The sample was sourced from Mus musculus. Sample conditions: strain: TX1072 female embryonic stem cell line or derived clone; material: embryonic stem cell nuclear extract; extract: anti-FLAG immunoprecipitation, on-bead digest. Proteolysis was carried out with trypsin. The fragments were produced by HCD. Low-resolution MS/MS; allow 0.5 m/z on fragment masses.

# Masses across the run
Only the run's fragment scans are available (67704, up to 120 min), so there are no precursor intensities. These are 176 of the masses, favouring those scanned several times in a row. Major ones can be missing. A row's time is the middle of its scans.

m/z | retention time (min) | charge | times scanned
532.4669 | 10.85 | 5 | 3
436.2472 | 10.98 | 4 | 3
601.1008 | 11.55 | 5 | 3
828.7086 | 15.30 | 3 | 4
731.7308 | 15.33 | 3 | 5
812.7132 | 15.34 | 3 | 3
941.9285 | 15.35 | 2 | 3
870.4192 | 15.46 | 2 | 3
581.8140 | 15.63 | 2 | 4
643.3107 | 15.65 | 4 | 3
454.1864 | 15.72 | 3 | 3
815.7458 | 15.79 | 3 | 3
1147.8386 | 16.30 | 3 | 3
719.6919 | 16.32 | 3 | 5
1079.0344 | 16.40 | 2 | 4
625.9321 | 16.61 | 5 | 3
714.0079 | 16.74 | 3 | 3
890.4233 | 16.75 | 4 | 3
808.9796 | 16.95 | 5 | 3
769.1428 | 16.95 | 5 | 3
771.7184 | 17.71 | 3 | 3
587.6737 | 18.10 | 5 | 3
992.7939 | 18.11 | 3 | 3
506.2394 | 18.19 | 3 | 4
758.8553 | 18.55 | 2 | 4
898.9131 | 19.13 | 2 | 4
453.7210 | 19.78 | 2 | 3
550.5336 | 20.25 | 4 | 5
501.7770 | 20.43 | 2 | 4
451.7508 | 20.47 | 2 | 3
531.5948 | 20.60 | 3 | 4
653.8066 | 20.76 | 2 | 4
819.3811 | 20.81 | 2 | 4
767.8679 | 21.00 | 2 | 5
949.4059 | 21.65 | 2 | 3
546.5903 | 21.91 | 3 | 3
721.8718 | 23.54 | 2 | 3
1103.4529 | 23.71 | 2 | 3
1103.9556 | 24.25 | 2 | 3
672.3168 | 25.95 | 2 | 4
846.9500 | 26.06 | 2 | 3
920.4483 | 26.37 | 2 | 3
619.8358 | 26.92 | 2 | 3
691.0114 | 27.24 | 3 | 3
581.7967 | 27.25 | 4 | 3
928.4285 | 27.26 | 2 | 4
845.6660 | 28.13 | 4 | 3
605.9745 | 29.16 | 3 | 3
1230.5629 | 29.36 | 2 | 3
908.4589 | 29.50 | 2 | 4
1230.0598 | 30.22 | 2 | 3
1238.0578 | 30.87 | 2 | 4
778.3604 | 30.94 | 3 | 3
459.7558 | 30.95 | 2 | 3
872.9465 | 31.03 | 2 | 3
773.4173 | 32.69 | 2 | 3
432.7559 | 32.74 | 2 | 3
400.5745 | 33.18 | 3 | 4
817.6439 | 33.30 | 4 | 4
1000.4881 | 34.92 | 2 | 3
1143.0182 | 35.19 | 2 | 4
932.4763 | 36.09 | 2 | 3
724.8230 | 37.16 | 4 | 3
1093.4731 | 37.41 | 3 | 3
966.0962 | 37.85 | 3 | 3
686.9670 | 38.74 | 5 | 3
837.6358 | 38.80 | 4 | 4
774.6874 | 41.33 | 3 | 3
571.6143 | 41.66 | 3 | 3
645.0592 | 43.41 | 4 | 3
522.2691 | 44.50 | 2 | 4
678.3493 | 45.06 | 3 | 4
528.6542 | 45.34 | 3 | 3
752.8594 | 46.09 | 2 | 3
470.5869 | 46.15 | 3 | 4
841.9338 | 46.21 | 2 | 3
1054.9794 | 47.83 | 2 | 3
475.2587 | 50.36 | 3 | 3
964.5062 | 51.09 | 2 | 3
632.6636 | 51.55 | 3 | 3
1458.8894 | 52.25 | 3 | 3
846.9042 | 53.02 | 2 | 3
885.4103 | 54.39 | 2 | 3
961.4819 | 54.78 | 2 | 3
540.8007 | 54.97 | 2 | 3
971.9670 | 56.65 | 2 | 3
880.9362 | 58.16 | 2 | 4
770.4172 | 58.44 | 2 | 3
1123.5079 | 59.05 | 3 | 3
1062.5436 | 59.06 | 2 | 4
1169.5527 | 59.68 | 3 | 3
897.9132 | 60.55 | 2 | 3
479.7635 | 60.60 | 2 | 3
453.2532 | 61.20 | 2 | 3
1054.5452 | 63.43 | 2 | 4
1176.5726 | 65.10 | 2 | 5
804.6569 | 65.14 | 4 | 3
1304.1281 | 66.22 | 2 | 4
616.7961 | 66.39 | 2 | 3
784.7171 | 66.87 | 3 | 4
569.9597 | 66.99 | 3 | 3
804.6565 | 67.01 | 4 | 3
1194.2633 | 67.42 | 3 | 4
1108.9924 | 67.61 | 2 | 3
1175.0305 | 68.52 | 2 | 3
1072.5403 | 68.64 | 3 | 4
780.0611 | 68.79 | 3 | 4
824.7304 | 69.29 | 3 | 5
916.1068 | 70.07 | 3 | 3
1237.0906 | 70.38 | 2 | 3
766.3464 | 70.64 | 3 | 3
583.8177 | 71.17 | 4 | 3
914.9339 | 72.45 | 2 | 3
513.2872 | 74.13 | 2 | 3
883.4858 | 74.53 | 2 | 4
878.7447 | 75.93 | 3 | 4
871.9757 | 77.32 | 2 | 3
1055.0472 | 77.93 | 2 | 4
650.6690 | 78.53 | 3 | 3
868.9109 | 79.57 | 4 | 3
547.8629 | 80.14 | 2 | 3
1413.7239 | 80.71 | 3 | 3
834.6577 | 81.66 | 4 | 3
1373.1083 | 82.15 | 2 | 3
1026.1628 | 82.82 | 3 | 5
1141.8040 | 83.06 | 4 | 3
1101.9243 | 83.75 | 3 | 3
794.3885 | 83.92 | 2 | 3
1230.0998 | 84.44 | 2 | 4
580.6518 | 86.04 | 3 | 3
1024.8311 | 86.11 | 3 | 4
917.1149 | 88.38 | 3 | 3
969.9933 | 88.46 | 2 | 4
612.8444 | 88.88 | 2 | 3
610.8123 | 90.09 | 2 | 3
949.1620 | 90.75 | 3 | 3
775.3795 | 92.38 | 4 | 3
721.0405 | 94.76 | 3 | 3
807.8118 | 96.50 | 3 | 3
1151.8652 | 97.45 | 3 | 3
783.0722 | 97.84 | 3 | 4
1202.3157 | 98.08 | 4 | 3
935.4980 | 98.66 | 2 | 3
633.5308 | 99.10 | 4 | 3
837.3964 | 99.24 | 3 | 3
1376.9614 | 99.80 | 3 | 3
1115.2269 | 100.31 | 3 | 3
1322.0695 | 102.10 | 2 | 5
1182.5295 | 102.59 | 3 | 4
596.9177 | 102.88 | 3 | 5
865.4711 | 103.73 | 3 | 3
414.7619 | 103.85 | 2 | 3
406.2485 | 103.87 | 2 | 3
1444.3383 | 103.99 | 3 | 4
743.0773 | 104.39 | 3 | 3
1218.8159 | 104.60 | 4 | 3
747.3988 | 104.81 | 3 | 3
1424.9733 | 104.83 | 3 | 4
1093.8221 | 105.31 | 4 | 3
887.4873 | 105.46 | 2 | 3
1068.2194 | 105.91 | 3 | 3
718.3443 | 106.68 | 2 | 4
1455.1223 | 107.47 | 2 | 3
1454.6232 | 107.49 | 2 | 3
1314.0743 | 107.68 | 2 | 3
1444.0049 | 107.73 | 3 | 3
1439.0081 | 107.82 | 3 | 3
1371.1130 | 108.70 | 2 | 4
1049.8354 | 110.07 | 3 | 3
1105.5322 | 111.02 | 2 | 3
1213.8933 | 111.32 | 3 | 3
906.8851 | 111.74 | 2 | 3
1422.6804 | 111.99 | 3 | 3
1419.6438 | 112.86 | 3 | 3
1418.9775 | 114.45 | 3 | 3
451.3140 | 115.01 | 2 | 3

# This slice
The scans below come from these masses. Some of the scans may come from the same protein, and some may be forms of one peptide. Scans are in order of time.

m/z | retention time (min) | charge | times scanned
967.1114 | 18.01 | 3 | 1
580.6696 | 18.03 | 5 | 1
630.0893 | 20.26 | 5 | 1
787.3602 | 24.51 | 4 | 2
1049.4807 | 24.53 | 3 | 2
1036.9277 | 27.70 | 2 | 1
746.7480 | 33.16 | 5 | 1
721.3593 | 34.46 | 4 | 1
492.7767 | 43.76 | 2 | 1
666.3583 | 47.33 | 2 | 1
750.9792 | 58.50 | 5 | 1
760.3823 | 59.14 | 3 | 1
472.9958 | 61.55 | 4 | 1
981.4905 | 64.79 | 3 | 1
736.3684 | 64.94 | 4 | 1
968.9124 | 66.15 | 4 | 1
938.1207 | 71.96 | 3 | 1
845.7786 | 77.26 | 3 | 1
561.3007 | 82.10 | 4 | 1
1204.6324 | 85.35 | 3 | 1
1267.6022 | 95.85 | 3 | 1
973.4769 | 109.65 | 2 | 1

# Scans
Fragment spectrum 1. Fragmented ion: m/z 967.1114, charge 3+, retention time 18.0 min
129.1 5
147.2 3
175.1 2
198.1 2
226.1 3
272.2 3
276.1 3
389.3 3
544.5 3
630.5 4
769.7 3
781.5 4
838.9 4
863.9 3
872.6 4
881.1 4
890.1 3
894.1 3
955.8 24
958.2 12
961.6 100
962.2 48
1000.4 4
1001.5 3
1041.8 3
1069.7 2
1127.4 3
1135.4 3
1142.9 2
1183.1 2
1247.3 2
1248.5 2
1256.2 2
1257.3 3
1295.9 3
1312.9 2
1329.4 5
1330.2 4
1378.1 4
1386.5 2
Putative IDs:
1) QNGSNDSDRYSDNDEDSKIELKLEK	99%
Source protein: Lamina-associated polypeptide 2, isoforms beta/delta/epsilon/gamma (Tmpo, Q61029)
Ion assignments: parent-H2O+++ 961.6; y1-H2O+ 129.1; y23++ 1329.4; y7+ 872.6; y5+ 630.5; y3+ 389.3; y2+ 276.1; y21++ 1257.3; y9++ 544.5; y17++ 1041.8; b20++ 1135.4; y1+ 147.2; b2-NH3+ 226.1; a3+ 272.2; b23++ 1312.9; b22++ 1256.2; b21-H2O++ 1183.1; y9-H2O+ 1069.7; y19++ 1142.9

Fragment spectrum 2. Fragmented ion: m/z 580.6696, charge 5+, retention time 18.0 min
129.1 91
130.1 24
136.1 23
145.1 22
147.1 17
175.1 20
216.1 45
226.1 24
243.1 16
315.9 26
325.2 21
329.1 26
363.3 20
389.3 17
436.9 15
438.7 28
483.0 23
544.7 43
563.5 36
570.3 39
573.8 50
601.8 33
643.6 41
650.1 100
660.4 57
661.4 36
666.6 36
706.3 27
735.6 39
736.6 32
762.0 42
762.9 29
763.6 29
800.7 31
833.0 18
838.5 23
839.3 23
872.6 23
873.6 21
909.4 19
Same neutral mass as scan 1, at another charge and at about the same time. The peaks in common include that scan's y1+, y3+, y7+ and y9++.
Putative IDs:
1) QNGSNDSDRYSDNDEDSKIELKLEK	98%
Source protein: Lamina-associated polypeptide 2, isoforms beta/delta/epsilon/gamma (Tmpo, Q61029)
Ion assignments: y1-H2O+ 129.1; y9++ 544.7; y19+++ 762.0; y11++ 666.6; y10++ 601.8; y20+++ 800.7; y5++ 315.9; b2-NH3+ 226.1; y7+ 872.6; Y immonium 136.1; y14++ or y21+++ 838.5; y3+ 389.3; y1+ 147.1; b2+ 243.1; y7++ 436.9

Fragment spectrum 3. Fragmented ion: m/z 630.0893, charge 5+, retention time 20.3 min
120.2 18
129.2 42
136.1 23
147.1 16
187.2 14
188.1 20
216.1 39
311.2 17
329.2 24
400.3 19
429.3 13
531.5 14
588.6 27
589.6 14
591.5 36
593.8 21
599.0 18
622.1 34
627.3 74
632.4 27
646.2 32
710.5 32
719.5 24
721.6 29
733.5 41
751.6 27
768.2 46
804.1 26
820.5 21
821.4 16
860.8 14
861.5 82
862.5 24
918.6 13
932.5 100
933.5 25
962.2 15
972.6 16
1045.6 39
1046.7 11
Putative IDs:
1) KVVDYSQFQESDDADEDYGRDSGPPAKK	90%
Source protein: Nuclear ubiquitous casein and cyclin-dependent kinase substrate 1 (Nucks1, Q80XU3)
Ion assignments: y14++ 768.2; y1-H2O+ 129.2; y13++ 710.5; y12++ 646.2; y11++ 588.6; y3-NH3+ 329.2; Y immonium 136.1; b7+ 820.5; y8++ 400.3; F immonium 120.2; y1+ 147.1; y18++ 962.2; y16++ 860.8; y17++ 918.6

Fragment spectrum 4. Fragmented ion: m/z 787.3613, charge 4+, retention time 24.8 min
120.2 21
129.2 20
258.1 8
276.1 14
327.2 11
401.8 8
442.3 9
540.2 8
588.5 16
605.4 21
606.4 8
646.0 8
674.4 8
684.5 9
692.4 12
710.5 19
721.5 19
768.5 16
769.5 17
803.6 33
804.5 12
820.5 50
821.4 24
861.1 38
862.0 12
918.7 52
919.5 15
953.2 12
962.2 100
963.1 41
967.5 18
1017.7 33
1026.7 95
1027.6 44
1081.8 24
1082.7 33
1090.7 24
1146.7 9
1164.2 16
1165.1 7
The same neutral mass as scan 3, in a different charge state, but 5 min later. Recurring here: that scan's b7+, y12++, y13++, y16++, y17++ and y18++.
Putative IDs:
1) KVVDYSQFQESDDADEDYGRDSGPPAKK	99%
Source protein: Nuclear ubiquitous casein and cyclin-dependent kinase substrate 1 (Nucks1, Q80XU3)
Ion assignments: y18++ 962.2; y19++ 1026.7; y17++ 918.7; b7+ 820.5; y16++ 861.1; y15++ 803.6; b7+ M+1 821.4; y20++ 1090.7; F immonium 120.2; b5+ 605.4; y1-H2O+ 129.2; y13++ 710.5; b8+ 967.5; y21++ 1164.2; y11++ or b5-NH3+ 588.5; y18-H2O++ 953.2; b6+ 692.4; b3+ 327.2; y7+ 684.5; b4+ 442.3; y12++ 646.0; b6-H2O+ 674.4; y5+ 540.2; y2-NH3+ 258.1; b5+ M+1 606.4; b7-H2O++ 401.8

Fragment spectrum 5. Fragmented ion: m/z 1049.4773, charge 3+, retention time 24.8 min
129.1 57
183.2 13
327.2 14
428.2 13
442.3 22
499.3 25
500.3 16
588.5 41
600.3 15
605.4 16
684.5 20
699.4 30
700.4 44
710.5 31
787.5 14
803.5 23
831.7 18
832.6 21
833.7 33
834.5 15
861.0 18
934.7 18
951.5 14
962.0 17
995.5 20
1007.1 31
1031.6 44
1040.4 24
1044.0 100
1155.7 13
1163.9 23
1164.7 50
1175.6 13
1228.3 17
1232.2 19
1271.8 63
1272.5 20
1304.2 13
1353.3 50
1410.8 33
Same neutral mass as scan 3, in a different charge state, but 5 min later. Recurring here: that scan's y11++, y13++, y16++ and y18++.
Putative IDs:
1) KVVDYSQFQESDDADEDYGRDSGPPAKK	90%
Source protein: Nuclear ubiquitous casein and cyclin-dependent kinase substrate 1 (Nucks1, Q80XU3)
Ion assignments: y23++ 1271.8; y1-H2O+ 129.1; y24++ 1353.3; y11++ 588.5; y25++ 1410.8; y13++ 710.5; y27+++ 1007.1; y21++ 1163.9; y15++ 803.5; b4+ 442.3; y7+ 684.5; y12-H2O+ 1272.5; b21++ 1232.2; b25+++ 934.7; y16++ 861.0; y18++ 962.0; y22++ 1228.3; b5+ 605.4; b3+ 327.2; y11+ 1175.6; b23++ 1304.2

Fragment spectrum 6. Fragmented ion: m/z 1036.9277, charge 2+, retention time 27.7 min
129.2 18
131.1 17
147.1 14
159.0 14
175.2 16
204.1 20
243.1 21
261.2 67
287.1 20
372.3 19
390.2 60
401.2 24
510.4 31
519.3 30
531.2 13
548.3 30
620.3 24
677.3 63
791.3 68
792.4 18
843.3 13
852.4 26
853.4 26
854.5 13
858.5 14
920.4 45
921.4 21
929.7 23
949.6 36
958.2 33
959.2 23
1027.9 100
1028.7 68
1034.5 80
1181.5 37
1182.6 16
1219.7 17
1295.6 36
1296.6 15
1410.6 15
Putative IDs:
1) SAQNFDDNFNENGTEEGGK	99%
Source protein: DnaJ homolog subfamily C member 21 (Dnajc21, E9Q8D0)
Ion assignments: parent-H2O++ 1027.9; y10+ 1034.5; y8+ 791.3; y3+ 261.2; y7+ 677.3; y4+ 390.2; y9+ 920.4; y11+ 1181.5; y12+ 1295.6; y17++ 958.2; y5+ 519.3; b5+ 548.3; b4+ 401.2; y6+ 620.3; y9+ M+1 921.4; y3-H2O+ 243.1; y2+ 204.1; b3+ 287.1; y4-H2O+ 372.3; y8+ M+1 792.4; y1-H2O+ 129.2; a2+ 131.1; y11+ M+1 1182.6; y12+ M+1 1296.6; y13+ 1410.6; b2+ 159.0; y1+ 147.1; b5-NH3+ 531.2

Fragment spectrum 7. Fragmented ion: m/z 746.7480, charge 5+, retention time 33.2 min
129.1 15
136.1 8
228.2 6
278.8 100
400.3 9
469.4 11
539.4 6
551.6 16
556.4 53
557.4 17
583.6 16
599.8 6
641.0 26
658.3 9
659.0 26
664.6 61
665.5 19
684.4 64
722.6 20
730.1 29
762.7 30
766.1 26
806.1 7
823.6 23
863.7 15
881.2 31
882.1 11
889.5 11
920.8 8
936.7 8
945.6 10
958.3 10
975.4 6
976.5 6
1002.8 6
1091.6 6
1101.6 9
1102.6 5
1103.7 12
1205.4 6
Putative IDs:
1) KVQIPVSHPDPEPVSDNEDDSYDEEVHDPRAGR picked at isotope +1	90%
Source protein: Tight junction protein 1 (Tjp1, P39447)
Ion assignments: y5++ 278.8; b12++ 664.6; y5+ 556.4; y15++ 881.2; b14++ 762.7; y13++ 766.1; y11++ 641.0; y14++ 823.6; y12++ 722.6; y5+ M+1 557.4; b10++ 551.6; y10++ 583.6; b16++ 863.7; y19++ 1103.7; b8+ or y8-H2O+ 889.5; b4+ 469.4; y16++ 945.6; b10+ 1101.6; Y immonium 136.1; y16-H2O++ 936.7; b17++ 920.8; b15++ 806.1; y17++ 1002.8; b2+ 228.2; b11++ 599.8; y5-NH3+ 539.4; b10+ M+1 1102.6

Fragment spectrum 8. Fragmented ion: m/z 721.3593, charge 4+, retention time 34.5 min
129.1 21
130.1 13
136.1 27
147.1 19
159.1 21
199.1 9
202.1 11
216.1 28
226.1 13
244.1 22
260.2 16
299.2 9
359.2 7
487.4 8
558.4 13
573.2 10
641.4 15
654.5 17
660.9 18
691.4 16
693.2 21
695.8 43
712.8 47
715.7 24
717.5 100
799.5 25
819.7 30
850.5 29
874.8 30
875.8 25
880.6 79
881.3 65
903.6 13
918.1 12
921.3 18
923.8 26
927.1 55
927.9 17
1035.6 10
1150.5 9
Putative IDs:
1) NENESEKRELVFKEDGQEYAQVIK	90%
Source protein: Eukaryotic translation initiation factor 1A, X-chromosomal (Eif1ax, Q8BMJ3) (or a close relative)
Ion assignments: y22+++ 880.6; y7+ 850.5; a2+ 216.1; Y immonium 136.1; y23+++ 923.8; b20+++ or y20+++ 799.5; b2+ 244.1; y1-H2O+ 129.1; y1+ 147.1; y2+ 260.2; y5+ 558.4; b2-H2O+ 226.1; y9+ 1035.6; y10+ 1150.5; y3+ 359.2

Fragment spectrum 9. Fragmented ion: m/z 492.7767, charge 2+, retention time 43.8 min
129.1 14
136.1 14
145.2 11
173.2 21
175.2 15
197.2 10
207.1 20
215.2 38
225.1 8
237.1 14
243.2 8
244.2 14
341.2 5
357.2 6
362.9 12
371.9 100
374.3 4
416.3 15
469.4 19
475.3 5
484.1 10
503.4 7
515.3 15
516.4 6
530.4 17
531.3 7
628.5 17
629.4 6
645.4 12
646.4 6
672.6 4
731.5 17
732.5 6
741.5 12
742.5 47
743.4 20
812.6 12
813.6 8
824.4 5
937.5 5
Putative IDs:
1) ENIRDIPK	80%
Source protein: Intermembrane lipid transfer protein VPS13B (Vps13b, Q80TY5), if the peptide is right
Ion assignments: y5+ 628.5; y1-H2O+ 129.1; b2+ or y2+ 244.2; y6+ 741.5; parent-H2O++ 484.1; y5+ M+1 629.4

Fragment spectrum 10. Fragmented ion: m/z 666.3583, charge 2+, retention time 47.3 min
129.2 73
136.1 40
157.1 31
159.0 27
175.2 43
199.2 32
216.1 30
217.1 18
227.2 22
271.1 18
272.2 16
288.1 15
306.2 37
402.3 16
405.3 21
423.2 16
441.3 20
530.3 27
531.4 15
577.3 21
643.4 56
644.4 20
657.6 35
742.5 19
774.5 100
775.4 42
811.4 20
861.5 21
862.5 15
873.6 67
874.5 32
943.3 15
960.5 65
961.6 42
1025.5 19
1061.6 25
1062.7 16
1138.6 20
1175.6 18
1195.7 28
Putative IDs:
1) GVNTSVMLQNLR	99%
Source protein: Sperm-associated antigen 5 (Spag5, Q7TME2)
Ion assignments: y6+ 774.5; a2+ 129.2; y7+ 873.6; y8+ 960.5; y5+ 643.4; y1+ 175.2; y6+ M+1 775.4; y8+ M+1 961.6; parent-H2O++ 657.6; y7+ M+1 874.5; b2+ 157.1; y4+ 530.3; y9+ 1061.6; y5+ M+1 644.4; b5-H2O+ 441.3; b3+ 271.1; y10+ 1175.6; y9+ M+1 1062.7; y3+ 402.3; y2+ 288.1

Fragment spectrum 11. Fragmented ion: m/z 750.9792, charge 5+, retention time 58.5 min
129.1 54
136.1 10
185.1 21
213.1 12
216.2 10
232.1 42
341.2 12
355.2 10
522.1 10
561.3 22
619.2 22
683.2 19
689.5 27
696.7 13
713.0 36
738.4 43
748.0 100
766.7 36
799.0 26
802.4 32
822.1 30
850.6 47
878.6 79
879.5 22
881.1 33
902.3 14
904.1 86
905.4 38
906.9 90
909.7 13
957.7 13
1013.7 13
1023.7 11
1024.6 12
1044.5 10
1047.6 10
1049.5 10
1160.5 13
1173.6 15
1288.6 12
Putative IDs:
1) KLLLFDRHPDGVASVSFREPEEADHCIQTLDGR	90%
Source protein: 17S U2 SnRNP complex component HTATSF1 (Htatsf1, Q8BGC0)
Ion assignments: b24+++ 904.1; y2+ 232.1; y8+ 905.4; y7+ 802.4; y6+ 689.5; b21+++ 799.0; y5+ 561.3; b12++ 696.7; b23-H2O++ 1288.6; b8+ 1023.7; b3+ 355.2; y9++ 522.1

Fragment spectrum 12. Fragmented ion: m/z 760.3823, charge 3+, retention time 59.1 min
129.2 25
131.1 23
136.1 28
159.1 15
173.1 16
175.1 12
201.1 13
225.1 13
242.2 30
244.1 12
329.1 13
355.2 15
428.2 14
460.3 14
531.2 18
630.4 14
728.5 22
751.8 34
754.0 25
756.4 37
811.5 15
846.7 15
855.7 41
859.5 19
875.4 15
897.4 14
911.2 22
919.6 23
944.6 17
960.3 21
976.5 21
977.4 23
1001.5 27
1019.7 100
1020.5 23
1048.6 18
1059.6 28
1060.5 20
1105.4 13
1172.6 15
Putative IDs:
1) LQSLQSELQFKDAEMNELR	99%
Source protein: ATR-interacting protein (Atrip, Q8BMG1)
Ion assignments: y17++ 1019.7; y14++ 855.7; b2+ 242.2; y8+ 977.4; y15++ 919.6; y8-NH3+ 960.3; y4+ 531.2; b15++ 875.4; y9+ 1105.4; b3+ 329.1; b2-NH3+ 225.1; y1+ 175.1

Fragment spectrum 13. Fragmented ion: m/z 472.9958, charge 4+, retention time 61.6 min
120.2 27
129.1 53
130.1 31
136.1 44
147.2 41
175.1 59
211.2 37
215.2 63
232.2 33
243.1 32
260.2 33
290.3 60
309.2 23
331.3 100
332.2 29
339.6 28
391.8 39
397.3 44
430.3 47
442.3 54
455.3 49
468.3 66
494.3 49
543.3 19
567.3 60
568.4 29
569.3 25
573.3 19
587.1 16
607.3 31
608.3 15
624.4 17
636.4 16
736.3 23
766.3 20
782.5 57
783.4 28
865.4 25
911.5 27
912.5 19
Putative IDs:
1) SDKYIEELESQVAHLK	99%
Source protein: ORC ubiquitin ligase 1 (Obi1, Q8K2Y0)
Ion assignments: b3+ 331.3; y4+ 468.3; y5+ 567.3; a2+ 175.1; y7+ 782.5; y1-H2O+ 129.1; b4+ 494.3; Y immonium 136.1; y3+ 397.3; y1+ 147.2; y7++ 391.8; y2+ 260.2; b5+ 607.3; y5+ M+1 568.4; y7+ M+1 783.4; y8+ 911.5; b7+ 865.4; b6+ 736.3; y8+ M+1 912.5; b5+ M+1 608.3

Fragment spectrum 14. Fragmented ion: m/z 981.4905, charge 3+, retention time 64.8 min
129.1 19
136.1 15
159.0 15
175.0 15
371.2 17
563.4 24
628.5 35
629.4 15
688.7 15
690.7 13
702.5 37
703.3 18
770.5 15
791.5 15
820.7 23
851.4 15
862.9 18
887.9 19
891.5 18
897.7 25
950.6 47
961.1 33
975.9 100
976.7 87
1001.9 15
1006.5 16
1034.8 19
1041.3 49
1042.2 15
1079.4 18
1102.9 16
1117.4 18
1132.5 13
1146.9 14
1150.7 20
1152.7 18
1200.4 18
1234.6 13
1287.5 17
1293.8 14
Putative IDs:
1) RVDRDILKEMFPYEASTPTGISASCR	90%
Source protein: Lamina-associated polypeptide 2, isoforms beta/delta/epsilon/gamma (Tmpo, Q61029)
Ion assignments: b11++ 702.5; b9++ 563.4; y12+ 1150.7; a1+ or b2++ 129.1; b14-H2O++ 887.9; y11+ 1079.4; y9+ 891.5; b3+ 371.2; b7-NH3+ 851.4; y1+ 175.0; Y immonium 136.1; y15++ 770.5; y12-H2O+ 1132.5

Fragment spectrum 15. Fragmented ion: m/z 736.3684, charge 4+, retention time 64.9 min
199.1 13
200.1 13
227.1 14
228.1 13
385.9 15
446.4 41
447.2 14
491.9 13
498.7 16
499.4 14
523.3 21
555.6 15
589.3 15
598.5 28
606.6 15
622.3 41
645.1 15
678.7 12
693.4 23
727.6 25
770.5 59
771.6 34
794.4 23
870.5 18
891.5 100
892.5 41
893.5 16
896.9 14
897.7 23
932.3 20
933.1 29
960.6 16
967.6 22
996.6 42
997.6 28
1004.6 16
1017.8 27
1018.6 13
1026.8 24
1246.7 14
Putative IDs:
1) RVDRDILKEMFPYEASTPTGISASCR	90%
Source protein: Lamina-associated polypeptide 2, isoforms beta/delta/epsilon/gamma (Tmpo, Q61029)
Ion assignments: y9+ 891.5; y15++ 770.5; b8+ 996.6; b15+++ 622.3; y9+ M+1 892.5; y9++ 446.4; b8+ M+1 997.6; b14+++ 598.5; b17-H2O++ 1017.8; b17++ 1026.8; y7+ 693.4; y8+ 794.4; y5+ 523.3; b15++ 932.3; b13+++ 555.6; b14++ or y24+++ 896.9

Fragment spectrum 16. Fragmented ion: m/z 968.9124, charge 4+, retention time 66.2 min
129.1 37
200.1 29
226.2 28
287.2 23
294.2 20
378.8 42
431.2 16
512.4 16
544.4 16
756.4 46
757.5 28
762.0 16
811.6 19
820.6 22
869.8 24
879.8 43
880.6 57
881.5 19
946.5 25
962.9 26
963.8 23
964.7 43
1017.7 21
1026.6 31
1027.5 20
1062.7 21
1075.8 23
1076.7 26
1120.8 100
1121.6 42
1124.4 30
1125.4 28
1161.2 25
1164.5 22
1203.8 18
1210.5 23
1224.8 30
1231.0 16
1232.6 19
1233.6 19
Putative IDs:
1) QQLEEEEEQFSGVQMDENVLNANSEEEM[Oxidation]EDTPK picked at isotope +1	50%
Source protein: DnaJ homolog subfamily C member 21 (Dnajc21, E9Q8D0), if the peptide is right
Ion assignments: y1-H2O+ or b2++ 129.1; y2-H2O+ 226.2; y20-H2O++ 1161.2; y10+ 1210.5; b18++ 1075.8

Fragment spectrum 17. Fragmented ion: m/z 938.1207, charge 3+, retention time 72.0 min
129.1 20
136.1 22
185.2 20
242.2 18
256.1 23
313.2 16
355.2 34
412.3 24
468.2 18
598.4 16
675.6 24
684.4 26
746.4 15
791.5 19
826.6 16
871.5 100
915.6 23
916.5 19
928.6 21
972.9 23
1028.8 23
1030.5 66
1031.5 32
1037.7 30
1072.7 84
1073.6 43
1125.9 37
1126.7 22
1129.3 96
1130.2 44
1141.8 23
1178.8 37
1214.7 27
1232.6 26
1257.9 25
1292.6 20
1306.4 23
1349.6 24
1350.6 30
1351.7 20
Putative IDs:
1) LSPSAVLAQDFSVDHVDPGEETVENR picked at isotope +1	80%
Source protein: Sperm-associated antigen 5 (Spag5, Q7TME2), if the peptide is right
Ion assignments: y24+++ 871.5; y20++ 1129.3; y19++ 1072.7; y9+ 1030.5; y21++ 1178.8; y9+ M+1 1031.5; y23++ 1257.9; y25++ 1349.6; y24++ 1306.4; y16++ 915.6; y17++ 972.9

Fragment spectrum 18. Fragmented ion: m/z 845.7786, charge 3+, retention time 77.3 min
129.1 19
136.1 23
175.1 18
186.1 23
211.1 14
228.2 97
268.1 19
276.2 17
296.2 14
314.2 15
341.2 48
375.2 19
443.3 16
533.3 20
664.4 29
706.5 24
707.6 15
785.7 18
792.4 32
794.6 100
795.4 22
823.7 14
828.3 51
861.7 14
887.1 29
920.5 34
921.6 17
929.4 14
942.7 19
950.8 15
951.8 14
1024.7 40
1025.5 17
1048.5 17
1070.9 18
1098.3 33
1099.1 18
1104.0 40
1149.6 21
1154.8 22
Putative IDs:
1) LNLFFQGKPPLMTQQQMSALSR	99%
Source protein: Citron Rho-interacting kinase (Cit, P49025)
Ion assignments: y14++ 794.6; b2+ 228.2; b3+ 341.2; y18++ 1024.7; y8+ 920.5; y19++ 1098.3; y7+ 792.4; y6+ 664.4; y16++ 887.1; y20++ 1154.8; y10+ 1149.6; y5+ 533.3; y3+ 375.2; y1+ 175.1; y9+ 1048.5; y8+ M+1 921.6; y17++ 950.8; b2-NH3+ 211.1

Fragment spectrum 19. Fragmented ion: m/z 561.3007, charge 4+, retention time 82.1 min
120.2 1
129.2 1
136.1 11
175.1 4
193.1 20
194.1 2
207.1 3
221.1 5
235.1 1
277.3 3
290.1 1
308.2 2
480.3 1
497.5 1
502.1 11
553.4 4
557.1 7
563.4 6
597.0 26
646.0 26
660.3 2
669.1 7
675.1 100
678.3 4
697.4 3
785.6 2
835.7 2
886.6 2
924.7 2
Putative IDs: unknown

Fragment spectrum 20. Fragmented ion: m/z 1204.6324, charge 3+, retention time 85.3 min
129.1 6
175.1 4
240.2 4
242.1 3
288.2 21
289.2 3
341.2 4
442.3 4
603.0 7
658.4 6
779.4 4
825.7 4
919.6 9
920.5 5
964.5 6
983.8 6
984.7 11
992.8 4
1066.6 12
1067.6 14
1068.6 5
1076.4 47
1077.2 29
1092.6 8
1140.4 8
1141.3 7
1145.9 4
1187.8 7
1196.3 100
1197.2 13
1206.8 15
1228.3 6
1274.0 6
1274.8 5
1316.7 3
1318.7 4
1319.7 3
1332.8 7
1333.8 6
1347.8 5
Putative IDs:
1) KLVQTYSVFPNQDEMSDVVVQPYNSLLTLKR	90%
Source protein: Tubulin gamma-1 chain (Tubg1, P83887) (or a close relative)
Ion assignments: b9+ 1066.6; b8+ 919.6; y10++ 603.0; y11+ 1332.8; y10-NH3+ 1187.8; y11+ M+1 1333.8; y22++ 1274.0; b8+ M+1 920.5; y1+ 175.1; y20+++ 779.4; b3+ 341.2; b2+ 242.1

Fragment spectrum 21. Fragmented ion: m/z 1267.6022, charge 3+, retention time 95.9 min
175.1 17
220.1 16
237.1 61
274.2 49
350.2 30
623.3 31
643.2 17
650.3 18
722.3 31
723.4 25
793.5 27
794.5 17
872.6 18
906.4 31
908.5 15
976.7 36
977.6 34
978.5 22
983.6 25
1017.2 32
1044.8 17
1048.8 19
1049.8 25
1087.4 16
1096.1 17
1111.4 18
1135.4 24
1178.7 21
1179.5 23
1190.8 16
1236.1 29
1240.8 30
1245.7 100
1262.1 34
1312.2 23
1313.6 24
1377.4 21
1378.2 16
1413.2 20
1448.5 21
Putative IDs:
1) VHLDSAVALAAESPVNMMPWQGDTNNMIDRFDVR picked at isotope +1	10%
2) VHLDSAVALAAESPVNMMPWQGDTNN[Deamidated]MIDRFDVR	5%
3) VHLDSAVALAAESPVNMMPWQGDTN[Deamidated]NMIDRFDVR	5%
4) VHLDSAVALAAESPVNMMPWQ[Deamidated]GDTNNMIDRFDVR	5%
Source protein: CLK4-associating serine/arginine rich protein (Clasrp, Q8CFC7), if the peptide is right
Ion assignments (first sequence): b2+ 237.1; y2+ 274.2; b7+ 722.3; b6+ 623.3; b9+ 906.4; b3+ 350.2; b8+ 793.5; y22++ 1312.2; b8+ M+1 794.5; y1+ 175.1; b2-NH3+ 220.1

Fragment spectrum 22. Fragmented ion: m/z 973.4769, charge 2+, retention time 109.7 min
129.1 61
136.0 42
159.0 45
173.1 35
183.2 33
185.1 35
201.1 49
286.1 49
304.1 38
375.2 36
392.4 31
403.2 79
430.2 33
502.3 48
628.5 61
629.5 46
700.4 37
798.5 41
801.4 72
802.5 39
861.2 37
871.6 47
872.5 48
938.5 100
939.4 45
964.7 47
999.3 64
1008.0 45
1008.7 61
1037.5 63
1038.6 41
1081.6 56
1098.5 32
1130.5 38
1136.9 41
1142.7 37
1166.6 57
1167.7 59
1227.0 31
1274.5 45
Putative IDs:
1) ASSEATVAFSGHHTLLSCK	30%
Source protein: Protein phosphatase 1 regulatory subunit 15B (Ppp1r15b, Q8BFW3), if the peptide is right
Ion assignments: y8+ 938.5; y7+ 801.4; y1-H2O+ 129.1; parent-H2O++ 964.7; y8+ M+1 939.4; b2+ 159.0; y7+ M+1 802.5; y13++ 700.4; b4+ 375.2

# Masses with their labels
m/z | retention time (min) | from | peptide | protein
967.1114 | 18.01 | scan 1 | QNGSNDSDRYSDNDEDSKIELKLEK | Tmpo
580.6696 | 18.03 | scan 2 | QNGSNDSDRYSDNDEDSKIELKLEK | Tmpo
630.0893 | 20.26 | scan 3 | KVVDYSQFQESDDADEDYGRDSGPPAKK | Nucks1
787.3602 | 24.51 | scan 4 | KVVDYSQFQESDDADEDYGRDSGPPAKK | Nucks1
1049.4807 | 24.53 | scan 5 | KVVDYSQFQESDDADEDYGRDSGPPAKK | Nucks1
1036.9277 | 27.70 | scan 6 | SAQNFDDNFNENGTEEGGK | Dnajc21
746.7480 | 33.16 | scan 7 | KVQIPVSHPDPEPVSDNEDDSYDEEVHDPRAGR picked at isotope +1 | Tjp1
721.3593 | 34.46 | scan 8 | NENESEKRELVFKEDGQEYAQVIK | Eif1ax (or a close relative)
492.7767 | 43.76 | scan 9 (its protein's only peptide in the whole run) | ENIRDIPK (uncertain) | Vps13b, if the peptide is right (rests on one peptide)
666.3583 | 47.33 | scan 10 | GVNTSVMLQNLR | Spag5
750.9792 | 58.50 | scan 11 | KLLLFDRHPDGVASVSFREPEEADHCIQTLDGR | Htatsf1
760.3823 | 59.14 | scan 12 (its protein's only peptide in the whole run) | LQSLQSELQFKDAEMNELR | Atrip (rests on one peptide)
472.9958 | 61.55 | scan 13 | SDKYIEELESQVAHLK | Obi1
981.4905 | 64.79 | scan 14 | RVDRDILKEMFPYEASTPTGISASCR | Tmpo
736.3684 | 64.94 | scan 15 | RVDRDILKEMFPYEASTPTGISASCR | Tmpo
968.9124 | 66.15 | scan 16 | QQLEEEEEQFSGVQMDENVLNANSEEEM[Oxidation]EDTPK picked at isotope +1 (only a guess) | Dnajc21, if the peptide is right
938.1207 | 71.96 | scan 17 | LSPSAVLAQDFSVDHVDPGEETVENR picked at isotope +1 (uncertain) | Spag5, if the peptide is right
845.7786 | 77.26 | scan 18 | LNLFFQGKPPLMTQQQMSALSR | Cit
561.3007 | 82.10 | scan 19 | not assigned | -
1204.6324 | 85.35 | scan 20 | KLVQTYSVFPNQDEMSDVVVQPYNSLLTLKR | Tubg1 (or a close relative)
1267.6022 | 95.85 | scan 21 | VHLDSAVALAAESPVNMMPWQGDTNNMIDRFDVR picked at isotope +1 (only a guess) | Clasrp, if the peptide is right
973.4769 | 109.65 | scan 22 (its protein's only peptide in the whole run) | ASSEATVAFSGHHTLLSCK (only a guess) | Ppp1r15b, if the peptide is right (rests on one peptide)

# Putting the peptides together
- Scans 1, 2, 14 and 15: 2 peptides of Lamina-associated polypeptide 2, isoforms beta/delta/epsilon/gamma (Tmpo, Q61029). These scans cover residues 173-197 and 338-363 of its 452 residues.